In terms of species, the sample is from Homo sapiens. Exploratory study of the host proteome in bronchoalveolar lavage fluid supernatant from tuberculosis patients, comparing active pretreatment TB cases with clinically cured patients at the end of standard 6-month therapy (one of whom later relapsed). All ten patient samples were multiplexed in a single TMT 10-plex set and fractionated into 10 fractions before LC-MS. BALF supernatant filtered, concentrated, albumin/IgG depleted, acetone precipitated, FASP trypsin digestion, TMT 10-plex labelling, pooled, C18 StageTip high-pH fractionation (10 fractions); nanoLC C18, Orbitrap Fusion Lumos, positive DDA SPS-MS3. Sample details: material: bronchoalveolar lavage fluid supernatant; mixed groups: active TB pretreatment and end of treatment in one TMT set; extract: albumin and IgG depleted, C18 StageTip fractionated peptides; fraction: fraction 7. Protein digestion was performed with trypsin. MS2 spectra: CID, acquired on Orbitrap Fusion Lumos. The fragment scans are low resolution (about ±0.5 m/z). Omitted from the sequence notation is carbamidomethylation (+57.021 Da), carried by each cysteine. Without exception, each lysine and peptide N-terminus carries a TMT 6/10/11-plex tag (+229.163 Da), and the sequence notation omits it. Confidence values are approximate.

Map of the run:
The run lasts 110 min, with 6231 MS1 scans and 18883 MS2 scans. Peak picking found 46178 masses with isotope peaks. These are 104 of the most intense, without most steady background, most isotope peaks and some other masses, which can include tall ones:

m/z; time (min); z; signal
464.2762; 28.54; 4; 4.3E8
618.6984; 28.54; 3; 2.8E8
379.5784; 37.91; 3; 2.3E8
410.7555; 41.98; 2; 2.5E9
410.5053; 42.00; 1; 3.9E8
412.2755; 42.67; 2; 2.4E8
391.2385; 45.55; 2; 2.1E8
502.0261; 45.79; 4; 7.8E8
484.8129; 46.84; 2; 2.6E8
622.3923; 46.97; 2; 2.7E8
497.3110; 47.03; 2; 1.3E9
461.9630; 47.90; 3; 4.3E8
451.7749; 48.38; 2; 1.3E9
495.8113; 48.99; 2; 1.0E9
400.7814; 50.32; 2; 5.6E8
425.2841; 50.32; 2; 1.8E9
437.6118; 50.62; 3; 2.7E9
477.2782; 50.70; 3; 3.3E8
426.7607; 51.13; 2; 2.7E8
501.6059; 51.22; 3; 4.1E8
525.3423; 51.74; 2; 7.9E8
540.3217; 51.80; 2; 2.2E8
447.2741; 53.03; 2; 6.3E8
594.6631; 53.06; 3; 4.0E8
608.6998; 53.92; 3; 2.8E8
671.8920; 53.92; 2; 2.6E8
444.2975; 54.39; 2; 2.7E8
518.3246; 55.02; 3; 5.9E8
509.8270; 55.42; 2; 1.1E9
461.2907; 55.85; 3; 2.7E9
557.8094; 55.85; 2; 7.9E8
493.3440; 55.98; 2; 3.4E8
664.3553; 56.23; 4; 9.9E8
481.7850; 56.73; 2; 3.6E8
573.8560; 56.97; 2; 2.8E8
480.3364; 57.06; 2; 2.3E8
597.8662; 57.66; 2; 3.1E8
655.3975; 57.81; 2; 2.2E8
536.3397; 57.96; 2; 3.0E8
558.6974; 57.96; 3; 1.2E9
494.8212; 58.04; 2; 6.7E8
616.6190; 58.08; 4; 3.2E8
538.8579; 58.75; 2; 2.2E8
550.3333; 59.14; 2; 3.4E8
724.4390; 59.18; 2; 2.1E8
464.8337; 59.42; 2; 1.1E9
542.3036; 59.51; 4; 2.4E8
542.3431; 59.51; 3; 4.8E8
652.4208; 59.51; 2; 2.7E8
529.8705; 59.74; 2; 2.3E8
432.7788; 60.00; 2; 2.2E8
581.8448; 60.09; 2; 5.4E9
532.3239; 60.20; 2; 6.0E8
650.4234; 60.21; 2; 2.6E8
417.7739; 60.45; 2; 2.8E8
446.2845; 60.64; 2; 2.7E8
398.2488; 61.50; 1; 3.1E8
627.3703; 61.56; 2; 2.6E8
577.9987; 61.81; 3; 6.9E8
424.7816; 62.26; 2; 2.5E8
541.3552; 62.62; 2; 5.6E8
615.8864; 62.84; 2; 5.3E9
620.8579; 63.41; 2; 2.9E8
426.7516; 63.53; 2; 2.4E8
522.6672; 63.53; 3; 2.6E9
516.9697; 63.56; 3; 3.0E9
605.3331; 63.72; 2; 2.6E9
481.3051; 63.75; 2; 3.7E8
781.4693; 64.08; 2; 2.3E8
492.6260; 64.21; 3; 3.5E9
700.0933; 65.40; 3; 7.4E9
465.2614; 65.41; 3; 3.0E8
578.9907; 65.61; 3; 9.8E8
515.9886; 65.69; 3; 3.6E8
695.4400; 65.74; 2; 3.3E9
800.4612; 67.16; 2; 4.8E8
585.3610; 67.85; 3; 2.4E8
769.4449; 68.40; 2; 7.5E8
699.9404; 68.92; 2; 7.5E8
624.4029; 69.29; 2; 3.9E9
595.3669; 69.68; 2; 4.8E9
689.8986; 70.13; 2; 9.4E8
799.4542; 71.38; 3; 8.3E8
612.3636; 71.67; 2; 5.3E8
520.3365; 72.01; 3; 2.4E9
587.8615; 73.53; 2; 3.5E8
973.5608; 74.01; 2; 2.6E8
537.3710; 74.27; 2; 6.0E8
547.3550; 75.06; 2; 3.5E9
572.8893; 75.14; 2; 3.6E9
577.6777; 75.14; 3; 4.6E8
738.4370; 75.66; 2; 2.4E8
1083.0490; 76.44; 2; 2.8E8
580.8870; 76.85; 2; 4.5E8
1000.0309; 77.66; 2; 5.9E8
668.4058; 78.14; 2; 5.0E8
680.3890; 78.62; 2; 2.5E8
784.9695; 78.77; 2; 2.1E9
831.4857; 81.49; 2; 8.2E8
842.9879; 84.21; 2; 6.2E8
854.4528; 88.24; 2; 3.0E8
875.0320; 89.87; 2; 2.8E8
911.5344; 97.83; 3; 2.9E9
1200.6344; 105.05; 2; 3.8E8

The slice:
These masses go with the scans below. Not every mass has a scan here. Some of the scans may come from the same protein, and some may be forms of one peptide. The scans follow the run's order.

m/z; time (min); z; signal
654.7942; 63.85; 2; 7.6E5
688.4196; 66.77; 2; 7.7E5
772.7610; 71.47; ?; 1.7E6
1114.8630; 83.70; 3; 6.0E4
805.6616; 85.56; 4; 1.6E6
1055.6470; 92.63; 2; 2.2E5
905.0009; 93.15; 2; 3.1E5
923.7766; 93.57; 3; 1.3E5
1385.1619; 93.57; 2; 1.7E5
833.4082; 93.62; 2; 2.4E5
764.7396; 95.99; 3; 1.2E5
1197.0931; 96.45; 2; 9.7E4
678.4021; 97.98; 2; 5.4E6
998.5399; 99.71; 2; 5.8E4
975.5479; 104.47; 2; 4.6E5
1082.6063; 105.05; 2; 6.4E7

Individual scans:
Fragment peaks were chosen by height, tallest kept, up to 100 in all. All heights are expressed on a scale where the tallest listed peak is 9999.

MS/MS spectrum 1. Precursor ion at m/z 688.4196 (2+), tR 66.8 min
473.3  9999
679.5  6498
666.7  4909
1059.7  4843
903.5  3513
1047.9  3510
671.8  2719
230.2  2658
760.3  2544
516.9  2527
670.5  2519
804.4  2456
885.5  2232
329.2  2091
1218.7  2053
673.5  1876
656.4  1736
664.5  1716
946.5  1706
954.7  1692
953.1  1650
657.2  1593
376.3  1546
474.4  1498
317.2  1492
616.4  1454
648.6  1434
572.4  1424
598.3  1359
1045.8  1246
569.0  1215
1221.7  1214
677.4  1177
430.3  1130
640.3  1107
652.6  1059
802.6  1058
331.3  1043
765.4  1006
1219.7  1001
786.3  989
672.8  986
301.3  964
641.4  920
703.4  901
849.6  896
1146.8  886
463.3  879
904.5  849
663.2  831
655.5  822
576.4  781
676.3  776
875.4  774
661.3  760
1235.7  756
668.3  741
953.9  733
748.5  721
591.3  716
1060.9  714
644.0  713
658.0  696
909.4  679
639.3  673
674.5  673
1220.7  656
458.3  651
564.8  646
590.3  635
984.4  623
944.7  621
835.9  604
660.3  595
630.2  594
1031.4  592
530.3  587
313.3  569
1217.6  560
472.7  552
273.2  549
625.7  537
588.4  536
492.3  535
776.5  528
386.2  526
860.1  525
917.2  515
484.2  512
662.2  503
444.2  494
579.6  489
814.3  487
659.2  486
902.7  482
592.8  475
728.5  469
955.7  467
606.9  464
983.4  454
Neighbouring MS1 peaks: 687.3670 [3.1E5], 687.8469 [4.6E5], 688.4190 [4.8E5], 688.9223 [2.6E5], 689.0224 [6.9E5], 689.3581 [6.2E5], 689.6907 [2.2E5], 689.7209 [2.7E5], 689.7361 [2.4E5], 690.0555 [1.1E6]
Best match: VTWSTVPK
ID confidence: 0.99
Protein: Neural cell adhesion molecule L1-like protein (CHL1, O00533)
Matched peaks:
  301.3 a1
  329.2 b1
  376.3 y1
  430.3 b2
  473.3 y2
  474.4 y2 iso1
  572.4 y3
  588.4 a3
  598.3 b3-18
  616.4 b3
  656.4 y4-17
  673.5 y4
  674.5 y4 iso1
  679.5 prec-18(2+)
  703.4 b4
  776.5 a5
  804.4 b5
  885.5 b6-18
  903.5 b6
  904.5 b6 iso1
  946.5 y6

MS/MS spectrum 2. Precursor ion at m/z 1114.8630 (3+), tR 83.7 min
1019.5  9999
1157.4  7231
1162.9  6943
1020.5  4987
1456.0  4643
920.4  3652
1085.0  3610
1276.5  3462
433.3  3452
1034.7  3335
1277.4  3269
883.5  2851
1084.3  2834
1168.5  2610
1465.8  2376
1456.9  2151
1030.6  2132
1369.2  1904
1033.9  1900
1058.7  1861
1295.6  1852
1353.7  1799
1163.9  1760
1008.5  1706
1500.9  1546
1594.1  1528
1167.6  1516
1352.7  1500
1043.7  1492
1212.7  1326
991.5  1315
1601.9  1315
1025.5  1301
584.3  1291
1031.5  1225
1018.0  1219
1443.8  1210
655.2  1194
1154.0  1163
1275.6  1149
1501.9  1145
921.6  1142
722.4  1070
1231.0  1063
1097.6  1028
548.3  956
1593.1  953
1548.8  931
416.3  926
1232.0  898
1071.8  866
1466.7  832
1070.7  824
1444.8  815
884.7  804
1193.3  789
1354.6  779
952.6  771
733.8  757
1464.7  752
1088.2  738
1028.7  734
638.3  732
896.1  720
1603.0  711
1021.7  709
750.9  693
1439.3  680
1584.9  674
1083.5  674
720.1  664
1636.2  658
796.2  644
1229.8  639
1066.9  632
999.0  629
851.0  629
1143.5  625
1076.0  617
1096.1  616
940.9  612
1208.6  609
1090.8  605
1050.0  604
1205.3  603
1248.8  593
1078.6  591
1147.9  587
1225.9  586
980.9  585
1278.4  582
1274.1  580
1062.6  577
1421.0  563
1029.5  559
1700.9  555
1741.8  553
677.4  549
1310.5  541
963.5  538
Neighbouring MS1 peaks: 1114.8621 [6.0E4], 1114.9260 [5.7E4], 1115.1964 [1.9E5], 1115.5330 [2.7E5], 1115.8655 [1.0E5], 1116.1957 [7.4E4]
Best match: WSCQEVPCPGTCSVLGGAHFSTFDGK
ID confidence: 0.99
Protein: Mucin-5AC (MUC5AC, P98088)
Matched peaks:
  416.3 b1
  433.3 y2
  548.3 y3
  584.3 y8(2+)
  883.5 y6
  920.4 b5
  921.6 b5 iso1
  991.5 a6
  1019.5 b6
  1020.5 b6 iso1
  1030.6 y7
  1031.5 y7 iso1
  1033.9 y18(2+)
  1157.4 b19(2+)
  1162.9 y20(2+)
  1167.6 y8
  1231.0 b20(2+)
  1274.1 b21(2+)
  1276.5 b8
  1277.4 b8 iso1
  1295.6 y10
  1352.7 y11
  1456.0 b24(2+)
  1465.8 y12
  1466.7 y12 iso1

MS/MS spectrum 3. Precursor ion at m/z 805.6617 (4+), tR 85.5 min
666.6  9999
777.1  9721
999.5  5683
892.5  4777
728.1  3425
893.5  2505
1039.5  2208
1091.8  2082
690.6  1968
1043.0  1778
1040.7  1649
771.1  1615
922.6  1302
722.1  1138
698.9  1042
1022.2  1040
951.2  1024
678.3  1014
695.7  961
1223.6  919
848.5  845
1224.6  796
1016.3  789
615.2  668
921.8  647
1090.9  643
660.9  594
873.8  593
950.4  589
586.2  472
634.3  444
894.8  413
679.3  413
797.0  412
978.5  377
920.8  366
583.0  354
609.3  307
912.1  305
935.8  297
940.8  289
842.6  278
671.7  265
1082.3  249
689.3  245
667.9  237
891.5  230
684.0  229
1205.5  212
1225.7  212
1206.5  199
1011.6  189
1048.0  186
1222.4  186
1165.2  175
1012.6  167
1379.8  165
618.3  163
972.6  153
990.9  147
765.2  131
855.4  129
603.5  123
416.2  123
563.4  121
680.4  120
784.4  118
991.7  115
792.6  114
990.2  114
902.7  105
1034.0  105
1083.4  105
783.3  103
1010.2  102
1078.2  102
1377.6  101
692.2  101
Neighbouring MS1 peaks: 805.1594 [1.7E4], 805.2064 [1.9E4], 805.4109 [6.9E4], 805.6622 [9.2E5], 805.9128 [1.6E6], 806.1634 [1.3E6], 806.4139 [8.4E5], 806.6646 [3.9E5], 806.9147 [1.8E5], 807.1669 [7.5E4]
Best match: WFDVDFPSPGPHGGDKETYNNIIR
ID confidence: 0.99
Protein: Mucin-5AC (MUC5AC, P98088)
Matched peaks:
  666.6 y16(3+)
  678.3 b3
  679.3 b3 iso1
  690.6 y9(2+)
  695.7 y17(3+)
  728.1 y18(3+)
  848.5 y21(3+)
  892.5 b5
  950.4 y15(2+)
  999.5 y16(2+)
  1039.5 b6
  1040.7 b6 iso1
  1043.0 y17(2+)
  1223.6 b8
  1224.6 b8 iso1

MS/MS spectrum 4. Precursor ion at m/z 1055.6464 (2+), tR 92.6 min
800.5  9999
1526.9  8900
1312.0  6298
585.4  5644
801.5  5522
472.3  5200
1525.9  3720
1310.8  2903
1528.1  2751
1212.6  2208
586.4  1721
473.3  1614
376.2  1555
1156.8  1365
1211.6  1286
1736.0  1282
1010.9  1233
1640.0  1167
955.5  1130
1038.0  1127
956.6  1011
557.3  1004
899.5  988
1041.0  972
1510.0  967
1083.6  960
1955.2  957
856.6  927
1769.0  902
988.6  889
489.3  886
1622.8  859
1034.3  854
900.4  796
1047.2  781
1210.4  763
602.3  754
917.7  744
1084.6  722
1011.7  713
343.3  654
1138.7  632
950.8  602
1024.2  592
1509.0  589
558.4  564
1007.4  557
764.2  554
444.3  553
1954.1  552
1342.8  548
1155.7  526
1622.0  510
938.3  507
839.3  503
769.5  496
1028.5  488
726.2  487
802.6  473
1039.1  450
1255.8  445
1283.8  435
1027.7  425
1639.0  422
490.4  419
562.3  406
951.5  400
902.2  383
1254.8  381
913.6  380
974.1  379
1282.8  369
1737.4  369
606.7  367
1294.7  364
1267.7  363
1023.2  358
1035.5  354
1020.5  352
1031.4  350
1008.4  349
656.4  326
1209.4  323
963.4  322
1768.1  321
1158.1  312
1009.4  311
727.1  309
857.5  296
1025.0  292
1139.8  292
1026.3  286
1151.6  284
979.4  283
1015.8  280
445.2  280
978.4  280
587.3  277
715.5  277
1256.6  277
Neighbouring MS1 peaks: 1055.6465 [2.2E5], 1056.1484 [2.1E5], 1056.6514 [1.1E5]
Best match: IEIPSSVQQVPTIIK
ID confidence: 0.99
Protein: Neural cell adhesion molecule L1-like protein (CHL1, O00533)
Matched peaks:
  343.3 b1
  376.2 y1
  444.3 a2
  472.3 b2
  473.3 b2 iso1
  489.3 y2
  557.3 a3
  585.4 b3
  586.4 b3 iso1
  602.3 y3
  769.5 b5
  800.5 y5
  801.5 y5 iso1
  856.6 b6
  857.5 b6 iso1
  899.5 y6
  955.5 b7
  1027.7 y7
  1083.6 b8
  1084.6 b8 iso1
  1138.7 y8-17
  1139.8 y8-17 iso1
  1155.7 y8
  1211.6 b9
  1254.8 y9
  1282.8 a10
  1310.8 b10
  1525.9 y12
  1639.0 y13
  1768.1 y14

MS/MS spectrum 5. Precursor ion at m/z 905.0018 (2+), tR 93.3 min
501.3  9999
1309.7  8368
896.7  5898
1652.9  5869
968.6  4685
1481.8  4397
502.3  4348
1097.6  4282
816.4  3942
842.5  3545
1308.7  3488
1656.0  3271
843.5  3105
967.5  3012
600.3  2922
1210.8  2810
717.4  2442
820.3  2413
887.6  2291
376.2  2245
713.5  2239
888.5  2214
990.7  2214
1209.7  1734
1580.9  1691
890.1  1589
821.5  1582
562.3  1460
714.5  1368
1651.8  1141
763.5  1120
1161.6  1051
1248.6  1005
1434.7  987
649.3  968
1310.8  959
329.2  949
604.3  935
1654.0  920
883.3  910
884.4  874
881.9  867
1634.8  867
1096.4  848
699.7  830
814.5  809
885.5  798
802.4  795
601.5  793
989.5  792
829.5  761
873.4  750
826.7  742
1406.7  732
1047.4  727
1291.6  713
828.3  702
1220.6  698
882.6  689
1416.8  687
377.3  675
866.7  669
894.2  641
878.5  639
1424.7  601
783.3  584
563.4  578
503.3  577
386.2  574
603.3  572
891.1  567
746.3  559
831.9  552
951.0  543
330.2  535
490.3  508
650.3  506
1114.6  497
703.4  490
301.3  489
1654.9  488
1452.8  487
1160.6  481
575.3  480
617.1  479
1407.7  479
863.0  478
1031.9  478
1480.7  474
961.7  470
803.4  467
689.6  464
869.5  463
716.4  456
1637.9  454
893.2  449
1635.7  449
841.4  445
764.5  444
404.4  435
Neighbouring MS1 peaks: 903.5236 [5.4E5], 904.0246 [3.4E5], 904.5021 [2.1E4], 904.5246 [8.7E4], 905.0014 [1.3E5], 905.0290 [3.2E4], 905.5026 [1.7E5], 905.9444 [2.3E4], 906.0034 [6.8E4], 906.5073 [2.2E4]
Best match: VGDVLEFGNSWK
ID confidence: 0.99
Protein: Mucin-5AC (MUC5AC, P98088)
Matched peaks:
  301.3 a1
  329.2 b1
  376.2 y1
  377.3 y1 iso1
  386.2 b2
  501.3 b3
  502.3 b3 iso1
  562.3 y2
  563.4 y2 iso1
  600.3 b4
  601.5 b4 iso1
  649.3 y3
  650.3 y3 iso1
  713.5 b5
  746.3 y4-17
  763.5 y4
  764.5 y4 iso1
  802.4 y5-18
  814.5 a6
  820.3 y5
  821.5 y5 iso1
  842.5 b6
  967.5 y6
  989.5 b7
  1096.4 y7
  1160.6 b9
  1209.7 y8
  1291.6 y9-17
  1308.7 y9
  1406.7 y10-17
  1407.7 y10-17 iso1
  1416.8 b11-17
  1480.7 y11

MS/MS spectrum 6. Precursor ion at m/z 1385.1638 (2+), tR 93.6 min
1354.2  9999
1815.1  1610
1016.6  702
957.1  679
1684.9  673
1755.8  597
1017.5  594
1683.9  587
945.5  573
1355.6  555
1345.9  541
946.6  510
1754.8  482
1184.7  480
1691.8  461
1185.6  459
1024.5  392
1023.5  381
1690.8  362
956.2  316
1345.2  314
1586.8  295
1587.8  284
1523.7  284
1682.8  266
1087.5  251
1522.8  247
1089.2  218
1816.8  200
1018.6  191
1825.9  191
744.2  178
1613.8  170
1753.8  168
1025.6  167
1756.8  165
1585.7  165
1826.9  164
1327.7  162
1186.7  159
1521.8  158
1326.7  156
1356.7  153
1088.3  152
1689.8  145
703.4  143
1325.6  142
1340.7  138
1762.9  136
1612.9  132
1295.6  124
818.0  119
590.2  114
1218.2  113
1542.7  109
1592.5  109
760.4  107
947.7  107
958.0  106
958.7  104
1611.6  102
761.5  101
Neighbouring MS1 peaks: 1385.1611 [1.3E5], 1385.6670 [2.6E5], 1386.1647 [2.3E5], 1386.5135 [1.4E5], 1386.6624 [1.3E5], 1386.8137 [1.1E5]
Best match: LSCIGGQAPAPVCAAPM[+15.9949]VFFDCR
ID confidence: 0.90
Protein: Mucin-5AC (MUC5AC, P98088)
Matched peaks:
  945.5 b7
  1016.6 b8
  1087.5 y8
  1088.3 y8 iso1
  1184.7 b10
  1522.8 b13-18
  1523.7 b13-17
  1682.8 b15

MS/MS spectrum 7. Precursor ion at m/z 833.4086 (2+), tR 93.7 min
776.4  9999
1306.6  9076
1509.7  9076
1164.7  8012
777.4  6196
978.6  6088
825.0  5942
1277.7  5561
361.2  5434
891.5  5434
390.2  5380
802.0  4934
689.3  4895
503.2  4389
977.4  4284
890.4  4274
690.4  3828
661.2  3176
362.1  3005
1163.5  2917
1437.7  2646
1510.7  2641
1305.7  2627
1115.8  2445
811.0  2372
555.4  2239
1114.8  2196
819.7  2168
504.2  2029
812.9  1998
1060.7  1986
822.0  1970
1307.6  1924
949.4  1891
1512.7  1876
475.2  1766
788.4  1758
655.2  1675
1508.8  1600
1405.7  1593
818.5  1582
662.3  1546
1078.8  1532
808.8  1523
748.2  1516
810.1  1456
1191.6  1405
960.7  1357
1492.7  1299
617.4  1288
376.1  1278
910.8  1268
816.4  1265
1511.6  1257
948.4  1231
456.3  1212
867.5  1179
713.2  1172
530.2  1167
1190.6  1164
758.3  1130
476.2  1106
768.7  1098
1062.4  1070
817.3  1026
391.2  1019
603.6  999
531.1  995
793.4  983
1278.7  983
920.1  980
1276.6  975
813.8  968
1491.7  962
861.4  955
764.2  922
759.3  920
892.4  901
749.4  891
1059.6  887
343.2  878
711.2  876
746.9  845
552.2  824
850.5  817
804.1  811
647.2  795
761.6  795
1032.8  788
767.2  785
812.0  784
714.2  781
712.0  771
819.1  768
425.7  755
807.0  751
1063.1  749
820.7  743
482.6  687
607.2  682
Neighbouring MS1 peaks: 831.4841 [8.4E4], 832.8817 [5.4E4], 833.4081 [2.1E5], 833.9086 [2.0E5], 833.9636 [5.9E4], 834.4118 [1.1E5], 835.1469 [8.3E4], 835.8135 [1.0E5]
Best match: CLWSPWMDVSR
ID confidence: 0.99
Protein: Mucin-5AC (MUC5AC, P98088)
Matched peaks:
  343.2 y3-18
  361.2 y3
  390.2 b1
  391.2 b1 iso1
  475.2 a2
  476.2 y4
  503.2 b2
  607.2 y5
  661.2 a3
  689.3 b3
  758.3 b4-18
  776.4 b4
  777.4 b4 iso1
  793.4 y6
  890.4 y7
  977.4 y8
  1059.6 b6
  1163.5 y9
  1190.6 b7
  1276.6 y10
  1305.7 b8
  1491.7 b10

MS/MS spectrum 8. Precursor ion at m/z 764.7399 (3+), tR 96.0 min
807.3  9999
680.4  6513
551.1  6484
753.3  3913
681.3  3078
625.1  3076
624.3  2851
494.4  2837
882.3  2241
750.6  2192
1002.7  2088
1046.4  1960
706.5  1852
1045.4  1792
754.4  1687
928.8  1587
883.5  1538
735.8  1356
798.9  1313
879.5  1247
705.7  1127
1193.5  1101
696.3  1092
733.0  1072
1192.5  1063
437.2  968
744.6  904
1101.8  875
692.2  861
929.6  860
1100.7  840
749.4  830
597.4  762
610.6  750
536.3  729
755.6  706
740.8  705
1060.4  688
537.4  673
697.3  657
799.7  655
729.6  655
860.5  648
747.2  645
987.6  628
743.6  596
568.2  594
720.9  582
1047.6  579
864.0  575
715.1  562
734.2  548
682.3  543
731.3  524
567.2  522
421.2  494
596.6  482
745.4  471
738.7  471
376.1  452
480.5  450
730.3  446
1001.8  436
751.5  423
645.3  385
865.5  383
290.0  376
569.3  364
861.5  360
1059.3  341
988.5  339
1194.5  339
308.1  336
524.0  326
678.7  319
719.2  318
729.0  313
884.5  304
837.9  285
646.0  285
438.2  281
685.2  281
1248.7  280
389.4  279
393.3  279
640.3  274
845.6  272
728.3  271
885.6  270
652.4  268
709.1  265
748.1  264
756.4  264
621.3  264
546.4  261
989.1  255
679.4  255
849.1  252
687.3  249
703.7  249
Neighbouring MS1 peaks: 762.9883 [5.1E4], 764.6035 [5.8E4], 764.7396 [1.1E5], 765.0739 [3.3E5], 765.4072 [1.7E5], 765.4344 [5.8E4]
Best match: HTVIPPLLFYEGCVFDR
ID confidence: 0.99
Protein: Mucin-5AC (MUC5AC, P98088)
Matched peaks:
  290.0 y2
  437.2 y3
  438.2 y3 iso1
  494.4 b7(2+)
  536.3 y4
  551.1 b8(2+)
  567.2 b3
  624.3 b9(2+)
  680.4 b4
  681.3 b4 iso1
  696.3 y5
  705.7 b10(2+)
  749.4 a5 or y12-18(2+)
  753.3 y6
  754.4 y6 iso1
  798.9 b12(2+)
  807.3 y13(2+)
  879.5 b13(2+)
  882.3 y7
  883.5 y7 iso1
  928.8 b14(2+)
  987.6 b7
  988.5 b7 iso1
  1045.4 y8
  1100.7 b8
  1192.5 y9

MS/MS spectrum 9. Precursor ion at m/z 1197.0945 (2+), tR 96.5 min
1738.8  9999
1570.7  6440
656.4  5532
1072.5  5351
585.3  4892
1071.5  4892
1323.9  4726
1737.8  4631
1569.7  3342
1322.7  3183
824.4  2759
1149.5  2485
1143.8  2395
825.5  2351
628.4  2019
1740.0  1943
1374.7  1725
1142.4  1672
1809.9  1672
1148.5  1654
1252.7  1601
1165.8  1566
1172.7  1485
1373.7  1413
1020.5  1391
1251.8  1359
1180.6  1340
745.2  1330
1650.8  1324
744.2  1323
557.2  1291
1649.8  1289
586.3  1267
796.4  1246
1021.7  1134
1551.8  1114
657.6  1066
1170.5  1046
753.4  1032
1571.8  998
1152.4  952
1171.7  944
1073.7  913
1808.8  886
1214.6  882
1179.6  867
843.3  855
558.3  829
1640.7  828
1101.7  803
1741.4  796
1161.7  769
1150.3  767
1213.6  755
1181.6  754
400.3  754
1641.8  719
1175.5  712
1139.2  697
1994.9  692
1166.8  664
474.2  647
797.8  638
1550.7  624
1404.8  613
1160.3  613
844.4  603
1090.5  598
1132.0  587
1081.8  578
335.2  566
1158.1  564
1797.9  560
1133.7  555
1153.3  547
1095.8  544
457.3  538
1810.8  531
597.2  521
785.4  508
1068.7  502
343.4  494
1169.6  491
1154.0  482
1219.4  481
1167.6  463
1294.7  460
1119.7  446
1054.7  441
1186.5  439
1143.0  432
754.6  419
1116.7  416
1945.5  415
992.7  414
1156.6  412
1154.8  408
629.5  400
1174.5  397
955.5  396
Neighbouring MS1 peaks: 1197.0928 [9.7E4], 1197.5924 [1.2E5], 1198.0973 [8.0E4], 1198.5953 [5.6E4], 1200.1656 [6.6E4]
Best match: IGGQAPAPVCAAPMVFFDCR
ID confidence: 0.99
Protein: Mucin-5AC (MUC5AC, P98088)
Matched peaks:
  335.2 y2
  400.3 b2
  457.3 b3
  585.3 b4
  586.3 b4 iso1
  597.2 y4
  628.4 a5
  656.4 b5
  657.6 b5 iso1
  744.2 y5
  753.4 b6
  754.6 b6 iso1
  785.4 y13(2+)
  824.4 b7
  843.3 y6
  992.7 a9
  1020.5 b9
  1071.5 y8
  1142.4 y9
  1180.6 b10
  1181.6 b10 iso1
  1213.6 y10
  1251.8 b11
  1294.7 a12
  1322.7 b12
  1373.7 y11
  1550.7 b14
  1569.7 y13
  1640.7 y14
  1641.8 y14 iso1
  1649.8 b15
  1650.8 b15 iso1
  1737.8 y15
  1808.8 y16

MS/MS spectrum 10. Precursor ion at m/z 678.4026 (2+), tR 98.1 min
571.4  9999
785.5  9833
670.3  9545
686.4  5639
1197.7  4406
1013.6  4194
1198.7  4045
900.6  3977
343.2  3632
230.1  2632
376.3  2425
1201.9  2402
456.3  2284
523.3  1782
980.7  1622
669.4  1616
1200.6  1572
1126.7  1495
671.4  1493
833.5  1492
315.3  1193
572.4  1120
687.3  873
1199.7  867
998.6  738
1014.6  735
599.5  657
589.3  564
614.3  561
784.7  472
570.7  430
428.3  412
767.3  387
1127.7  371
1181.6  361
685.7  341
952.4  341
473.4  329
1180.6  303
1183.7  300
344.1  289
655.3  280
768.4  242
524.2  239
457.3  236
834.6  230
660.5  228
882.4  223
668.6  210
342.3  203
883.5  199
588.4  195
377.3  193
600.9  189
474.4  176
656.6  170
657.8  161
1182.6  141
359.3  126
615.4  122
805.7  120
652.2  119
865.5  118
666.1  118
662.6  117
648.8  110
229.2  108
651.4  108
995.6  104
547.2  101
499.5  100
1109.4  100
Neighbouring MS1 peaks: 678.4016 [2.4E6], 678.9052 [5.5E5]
Best match: LLDDFFK
ID confidence: 0.99
Protein: 6-phosphogluconate dehydrogenase, decarboxylating (PGD, P52209)
Matched peaks:
  315.3 a1
  343.2 b1
  376.3 y1
  377.3 y1 iso1
  428.3 a2
  456.3 b2
  457.3 b2 iso1
  523.3 y2
  524.2 y2 iso1
  571.4 b3
  572.4 b3 iso1
  669.4 prec-18(2+)
  670.3 y3
  671.4 y3 iso1
  686.4 b4
  687.3 b4 iso1
  785.5 y4
  833.5 b5
  834.6 b5 iso1
  882.4 y5-18
  900.6 y5
  952.4 a6
  980.7 b6
  1013.6 y6
  1014.6 y6 iso1

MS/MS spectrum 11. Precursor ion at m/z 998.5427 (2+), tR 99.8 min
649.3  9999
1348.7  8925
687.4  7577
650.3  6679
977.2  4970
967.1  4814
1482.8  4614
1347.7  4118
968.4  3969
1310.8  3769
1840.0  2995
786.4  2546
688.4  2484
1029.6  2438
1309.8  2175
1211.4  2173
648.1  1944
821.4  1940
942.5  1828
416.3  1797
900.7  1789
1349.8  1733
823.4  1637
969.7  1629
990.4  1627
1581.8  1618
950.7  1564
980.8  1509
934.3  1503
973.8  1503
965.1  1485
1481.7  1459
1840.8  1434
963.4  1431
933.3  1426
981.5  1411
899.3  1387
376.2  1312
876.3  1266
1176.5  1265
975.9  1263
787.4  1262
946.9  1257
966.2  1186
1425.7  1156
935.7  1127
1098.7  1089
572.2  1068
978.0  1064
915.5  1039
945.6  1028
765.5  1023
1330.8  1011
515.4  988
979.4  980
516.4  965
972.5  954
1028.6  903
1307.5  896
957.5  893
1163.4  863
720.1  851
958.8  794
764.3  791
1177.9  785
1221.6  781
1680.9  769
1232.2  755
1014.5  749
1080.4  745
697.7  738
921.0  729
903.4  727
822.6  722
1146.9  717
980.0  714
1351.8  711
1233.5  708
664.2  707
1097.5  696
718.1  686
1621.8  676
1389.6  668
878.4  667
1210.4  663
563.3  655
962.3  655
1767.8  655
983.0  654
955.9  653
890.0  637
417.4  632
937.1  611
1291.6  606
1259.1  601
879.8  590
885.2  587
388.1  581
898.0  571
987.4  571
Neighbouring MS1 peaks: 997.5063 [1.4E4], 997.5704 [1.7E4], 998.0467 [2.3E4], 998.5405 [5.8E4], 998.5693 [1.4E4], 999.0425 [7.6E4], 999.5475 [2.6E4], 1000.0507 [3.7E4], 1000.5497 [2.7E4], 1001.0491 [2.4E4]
Compared with scan 5, the neutral mass is about 187.08 Da heavier. The peaks in common include scan 5's y1 and y3. Shifted by that mass: scan 5's b9 to 1347.7 (b11 here).
Best match: SVVGDVLEFGN[+0.9840]SWK
ID confidence: 0.99
Protein: Mucin-5AC (MUC5AC, P98088)
Matched peaks:
  376.2 y1
  416.3 b2
  417.4 b2 iso1
  515.4 b3
  572.2 b4
  649.3 y3
  687.4 b5
  688.4 b5 iso1
  764.3 y4
  786.4 b6
  787.4 b6 iso1
  821.4 y5
  822.6 y5 iso1
  968.4 y6
  1028.6 b8
  1080.4 y7-17
  1097.5 y7
  1291.6 y9-18
  1309.8 y9
  1330.8 b11-17
  1347.7 b11
  1481.7 y11

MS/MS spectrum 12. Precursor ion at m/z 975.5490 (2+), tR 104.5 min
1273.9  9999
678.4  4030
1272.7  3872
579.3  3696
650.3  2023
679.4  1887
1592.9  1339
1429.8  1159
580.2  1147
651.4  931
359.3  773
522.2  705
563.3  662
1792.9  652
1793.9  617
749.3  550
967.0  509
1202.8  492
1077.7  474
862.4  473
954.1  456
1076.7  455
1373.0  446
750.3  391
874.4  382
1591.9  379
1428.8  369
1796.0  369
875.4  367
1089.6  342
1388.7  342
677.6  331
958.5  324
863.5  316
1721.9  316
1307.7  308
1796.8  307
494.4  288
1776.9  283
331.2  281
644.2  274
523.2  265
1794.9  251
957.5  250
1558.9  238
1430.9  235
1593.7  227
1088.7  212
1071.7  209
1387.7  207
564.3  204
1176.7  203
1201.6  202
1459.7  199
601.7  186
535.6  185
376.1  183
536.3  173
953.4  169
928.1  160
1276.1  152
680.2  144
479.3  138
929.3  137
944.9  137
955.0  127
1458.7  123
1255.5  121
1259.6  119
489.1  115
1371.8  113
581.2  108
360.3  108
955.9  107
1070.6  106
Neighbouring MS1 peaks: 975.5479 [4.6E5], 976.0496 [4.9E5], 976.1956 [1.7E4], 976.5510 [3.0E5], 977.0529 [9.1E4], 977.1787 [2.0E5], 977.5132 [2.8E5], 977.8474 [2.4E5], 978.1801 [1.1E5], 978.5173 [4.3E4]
Best match: EYGVPVTLIGEAVFAR
ID confidence: 0.99
Protein: 6-phosphogluconate dehydrogenase, decarboxylating (PGD, P52209)
Matched peaks:
  331.2 a1
  359.3 b1
  360.3 b1 iso1
  494.4 a2
  522.2 b2
  523.2 b2 iso1
  563.3 y5
  564.3 y5 iso1
  579.3 b3
  580.2 b3 iso1
  650.3 a4
  678.4 b4
  679.4 b4 iso1
  749.3 y7
  862.4 y8
  863.5 y8 iso1
  874.4 b6
  1076.7 y10
  1201.6 b9
  1272.7 y12
  1387.7 b11
  1428.8 y14
  1591.9 y15

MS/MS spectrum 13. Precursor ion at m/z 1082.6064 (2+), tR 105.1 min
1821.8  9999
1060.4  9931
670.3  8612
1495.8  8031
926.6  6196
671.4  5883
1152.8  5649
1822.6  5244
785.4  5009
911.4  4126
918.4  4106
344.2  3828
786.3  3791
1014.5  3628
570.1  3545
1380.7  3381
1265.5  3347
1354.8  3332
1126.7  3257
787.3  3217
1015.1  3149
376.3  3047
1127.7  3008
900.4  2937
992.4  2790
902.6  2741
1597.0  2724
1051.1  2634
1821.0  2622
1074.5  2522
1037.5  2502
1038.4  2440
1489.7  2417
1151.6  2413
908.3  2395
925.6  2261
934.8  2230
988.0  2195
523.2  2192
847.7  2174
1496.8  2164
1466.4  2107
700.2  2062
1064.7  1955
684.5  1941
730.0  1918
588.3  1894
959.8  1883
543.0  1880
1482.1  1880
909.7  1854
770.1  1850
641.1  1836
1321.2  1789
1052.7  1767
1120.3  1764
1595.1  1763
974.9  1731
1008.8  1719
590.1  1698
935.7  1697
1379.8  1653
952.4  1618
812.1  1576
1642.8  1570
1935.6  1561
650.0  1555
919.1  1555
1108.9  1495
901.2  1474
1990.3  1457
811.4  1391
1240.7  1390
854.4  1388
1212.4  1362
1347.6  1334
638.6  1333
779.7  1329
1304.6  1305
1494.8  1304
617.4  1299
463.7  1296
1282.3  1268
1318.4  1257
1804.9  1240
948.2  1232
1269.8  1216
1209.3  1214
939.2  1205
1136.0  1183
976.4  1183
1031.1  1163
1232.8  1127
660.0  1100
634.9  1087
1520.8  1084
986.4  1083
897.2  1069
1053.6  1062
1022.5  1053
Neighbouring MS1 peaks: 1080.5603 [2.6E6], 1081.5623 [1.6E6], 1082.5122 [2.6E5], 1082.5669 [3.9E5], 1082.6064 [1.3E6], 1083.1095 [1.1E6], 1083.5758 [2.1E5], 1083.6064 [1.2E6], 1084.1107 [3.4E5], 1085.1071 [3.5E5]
Against scan 10, this peptide measures about 808.41 Da heavier. Shared peaks include that scan's y1, y2, y3, y4 and y5. Shifted by that mass: that scan's b1 to 1151.6 (b8 here), b3 to 1379.8 (b10 here), b4 to 1494.8 (b11 here).
Best match: NPELQNLLLDDFFK
ID confidence: 0.99
Protein: 6-phosphogluconate dehydrogenase, decarboxylating (PGD, P52209)
Matched peaks:
  344.2 b1
  376.3 y1
  523.2 y2
  570.1 b3
  670.3 y3
  785.4 y4
  811.4 b5
  900.4 y5
  901.2 y5 iso1
  911.4 y13(2+)
  925.6 b6
  1126.7 y7
  1151.6 b8
  1379.8 b10
  1494.8 b11
  1821.0 y13

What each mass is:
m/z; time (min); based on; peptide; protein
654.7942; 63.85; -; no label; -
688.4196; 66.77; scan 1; VTWSTVPK; CHL1
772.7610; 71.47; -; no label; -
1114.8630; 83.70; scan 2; WSCQEVPCPGTCSVLGGAHFSTFDGK; MUC5AC
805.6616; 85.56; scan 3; WFDVDFPSPGPHGGDKETYNNIIR; MUC5AC
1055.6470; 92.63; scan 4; IEIPSSVQQVPTIIK; CHL1
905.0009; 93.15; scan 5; VGDVLEFGNSWK; MUC5AC
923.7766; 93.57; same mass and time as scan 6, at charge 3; LSCIGGQAPAPVCAAPM[+15.9949]VFFDCR; MUC5AC
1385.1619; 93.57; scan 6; LSCIGGQAPAPVCAAPM[+15.9949]VFFDCR; MUC5AC
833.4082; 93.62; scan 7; CLWSPWMDVSR; MUC5AC
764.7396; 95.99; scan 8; HTVIPPLLFYEGCVFDR; MUC5AC
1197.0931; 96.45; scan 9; IGGQAPAPVCAAPMVFFDCR; MUC5AC
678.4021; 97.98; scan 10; LLDDFFK; PGD
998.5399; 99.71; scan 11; SVVGDVLEFGN[+0.9840]SWK; MUC5AC
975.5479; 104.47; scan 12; EYGVPVTLIGEAVFAR; PGD
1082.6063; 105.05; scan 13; NPELQNLLLDDFFK; PGD

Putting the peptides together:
- Scans 1 and 4: 2 peptides of Neural cell adhesion molecule L1-like protein (CHL1, O00533). These scans cover residues 25-39 and 828-835 of its 1208 residues.
- Scans 2, 3, 5, 6, 7, 8, 9 and 11: 8 peptides of Mucin-5AC (MUC5AC, P98088). These scans cover residues 423-448, 790-812, 1053-1066, 1387-1397, 1752-1775 and 5159-5175 of its 5654 residues.
- Scans 10, 12 and 13: 3 peptides of 6-phosphogluconate dehydrogenase, decarboxylating (PGD, P52209). These scans cover residues 273-288 and 383-396 of its 483 residues.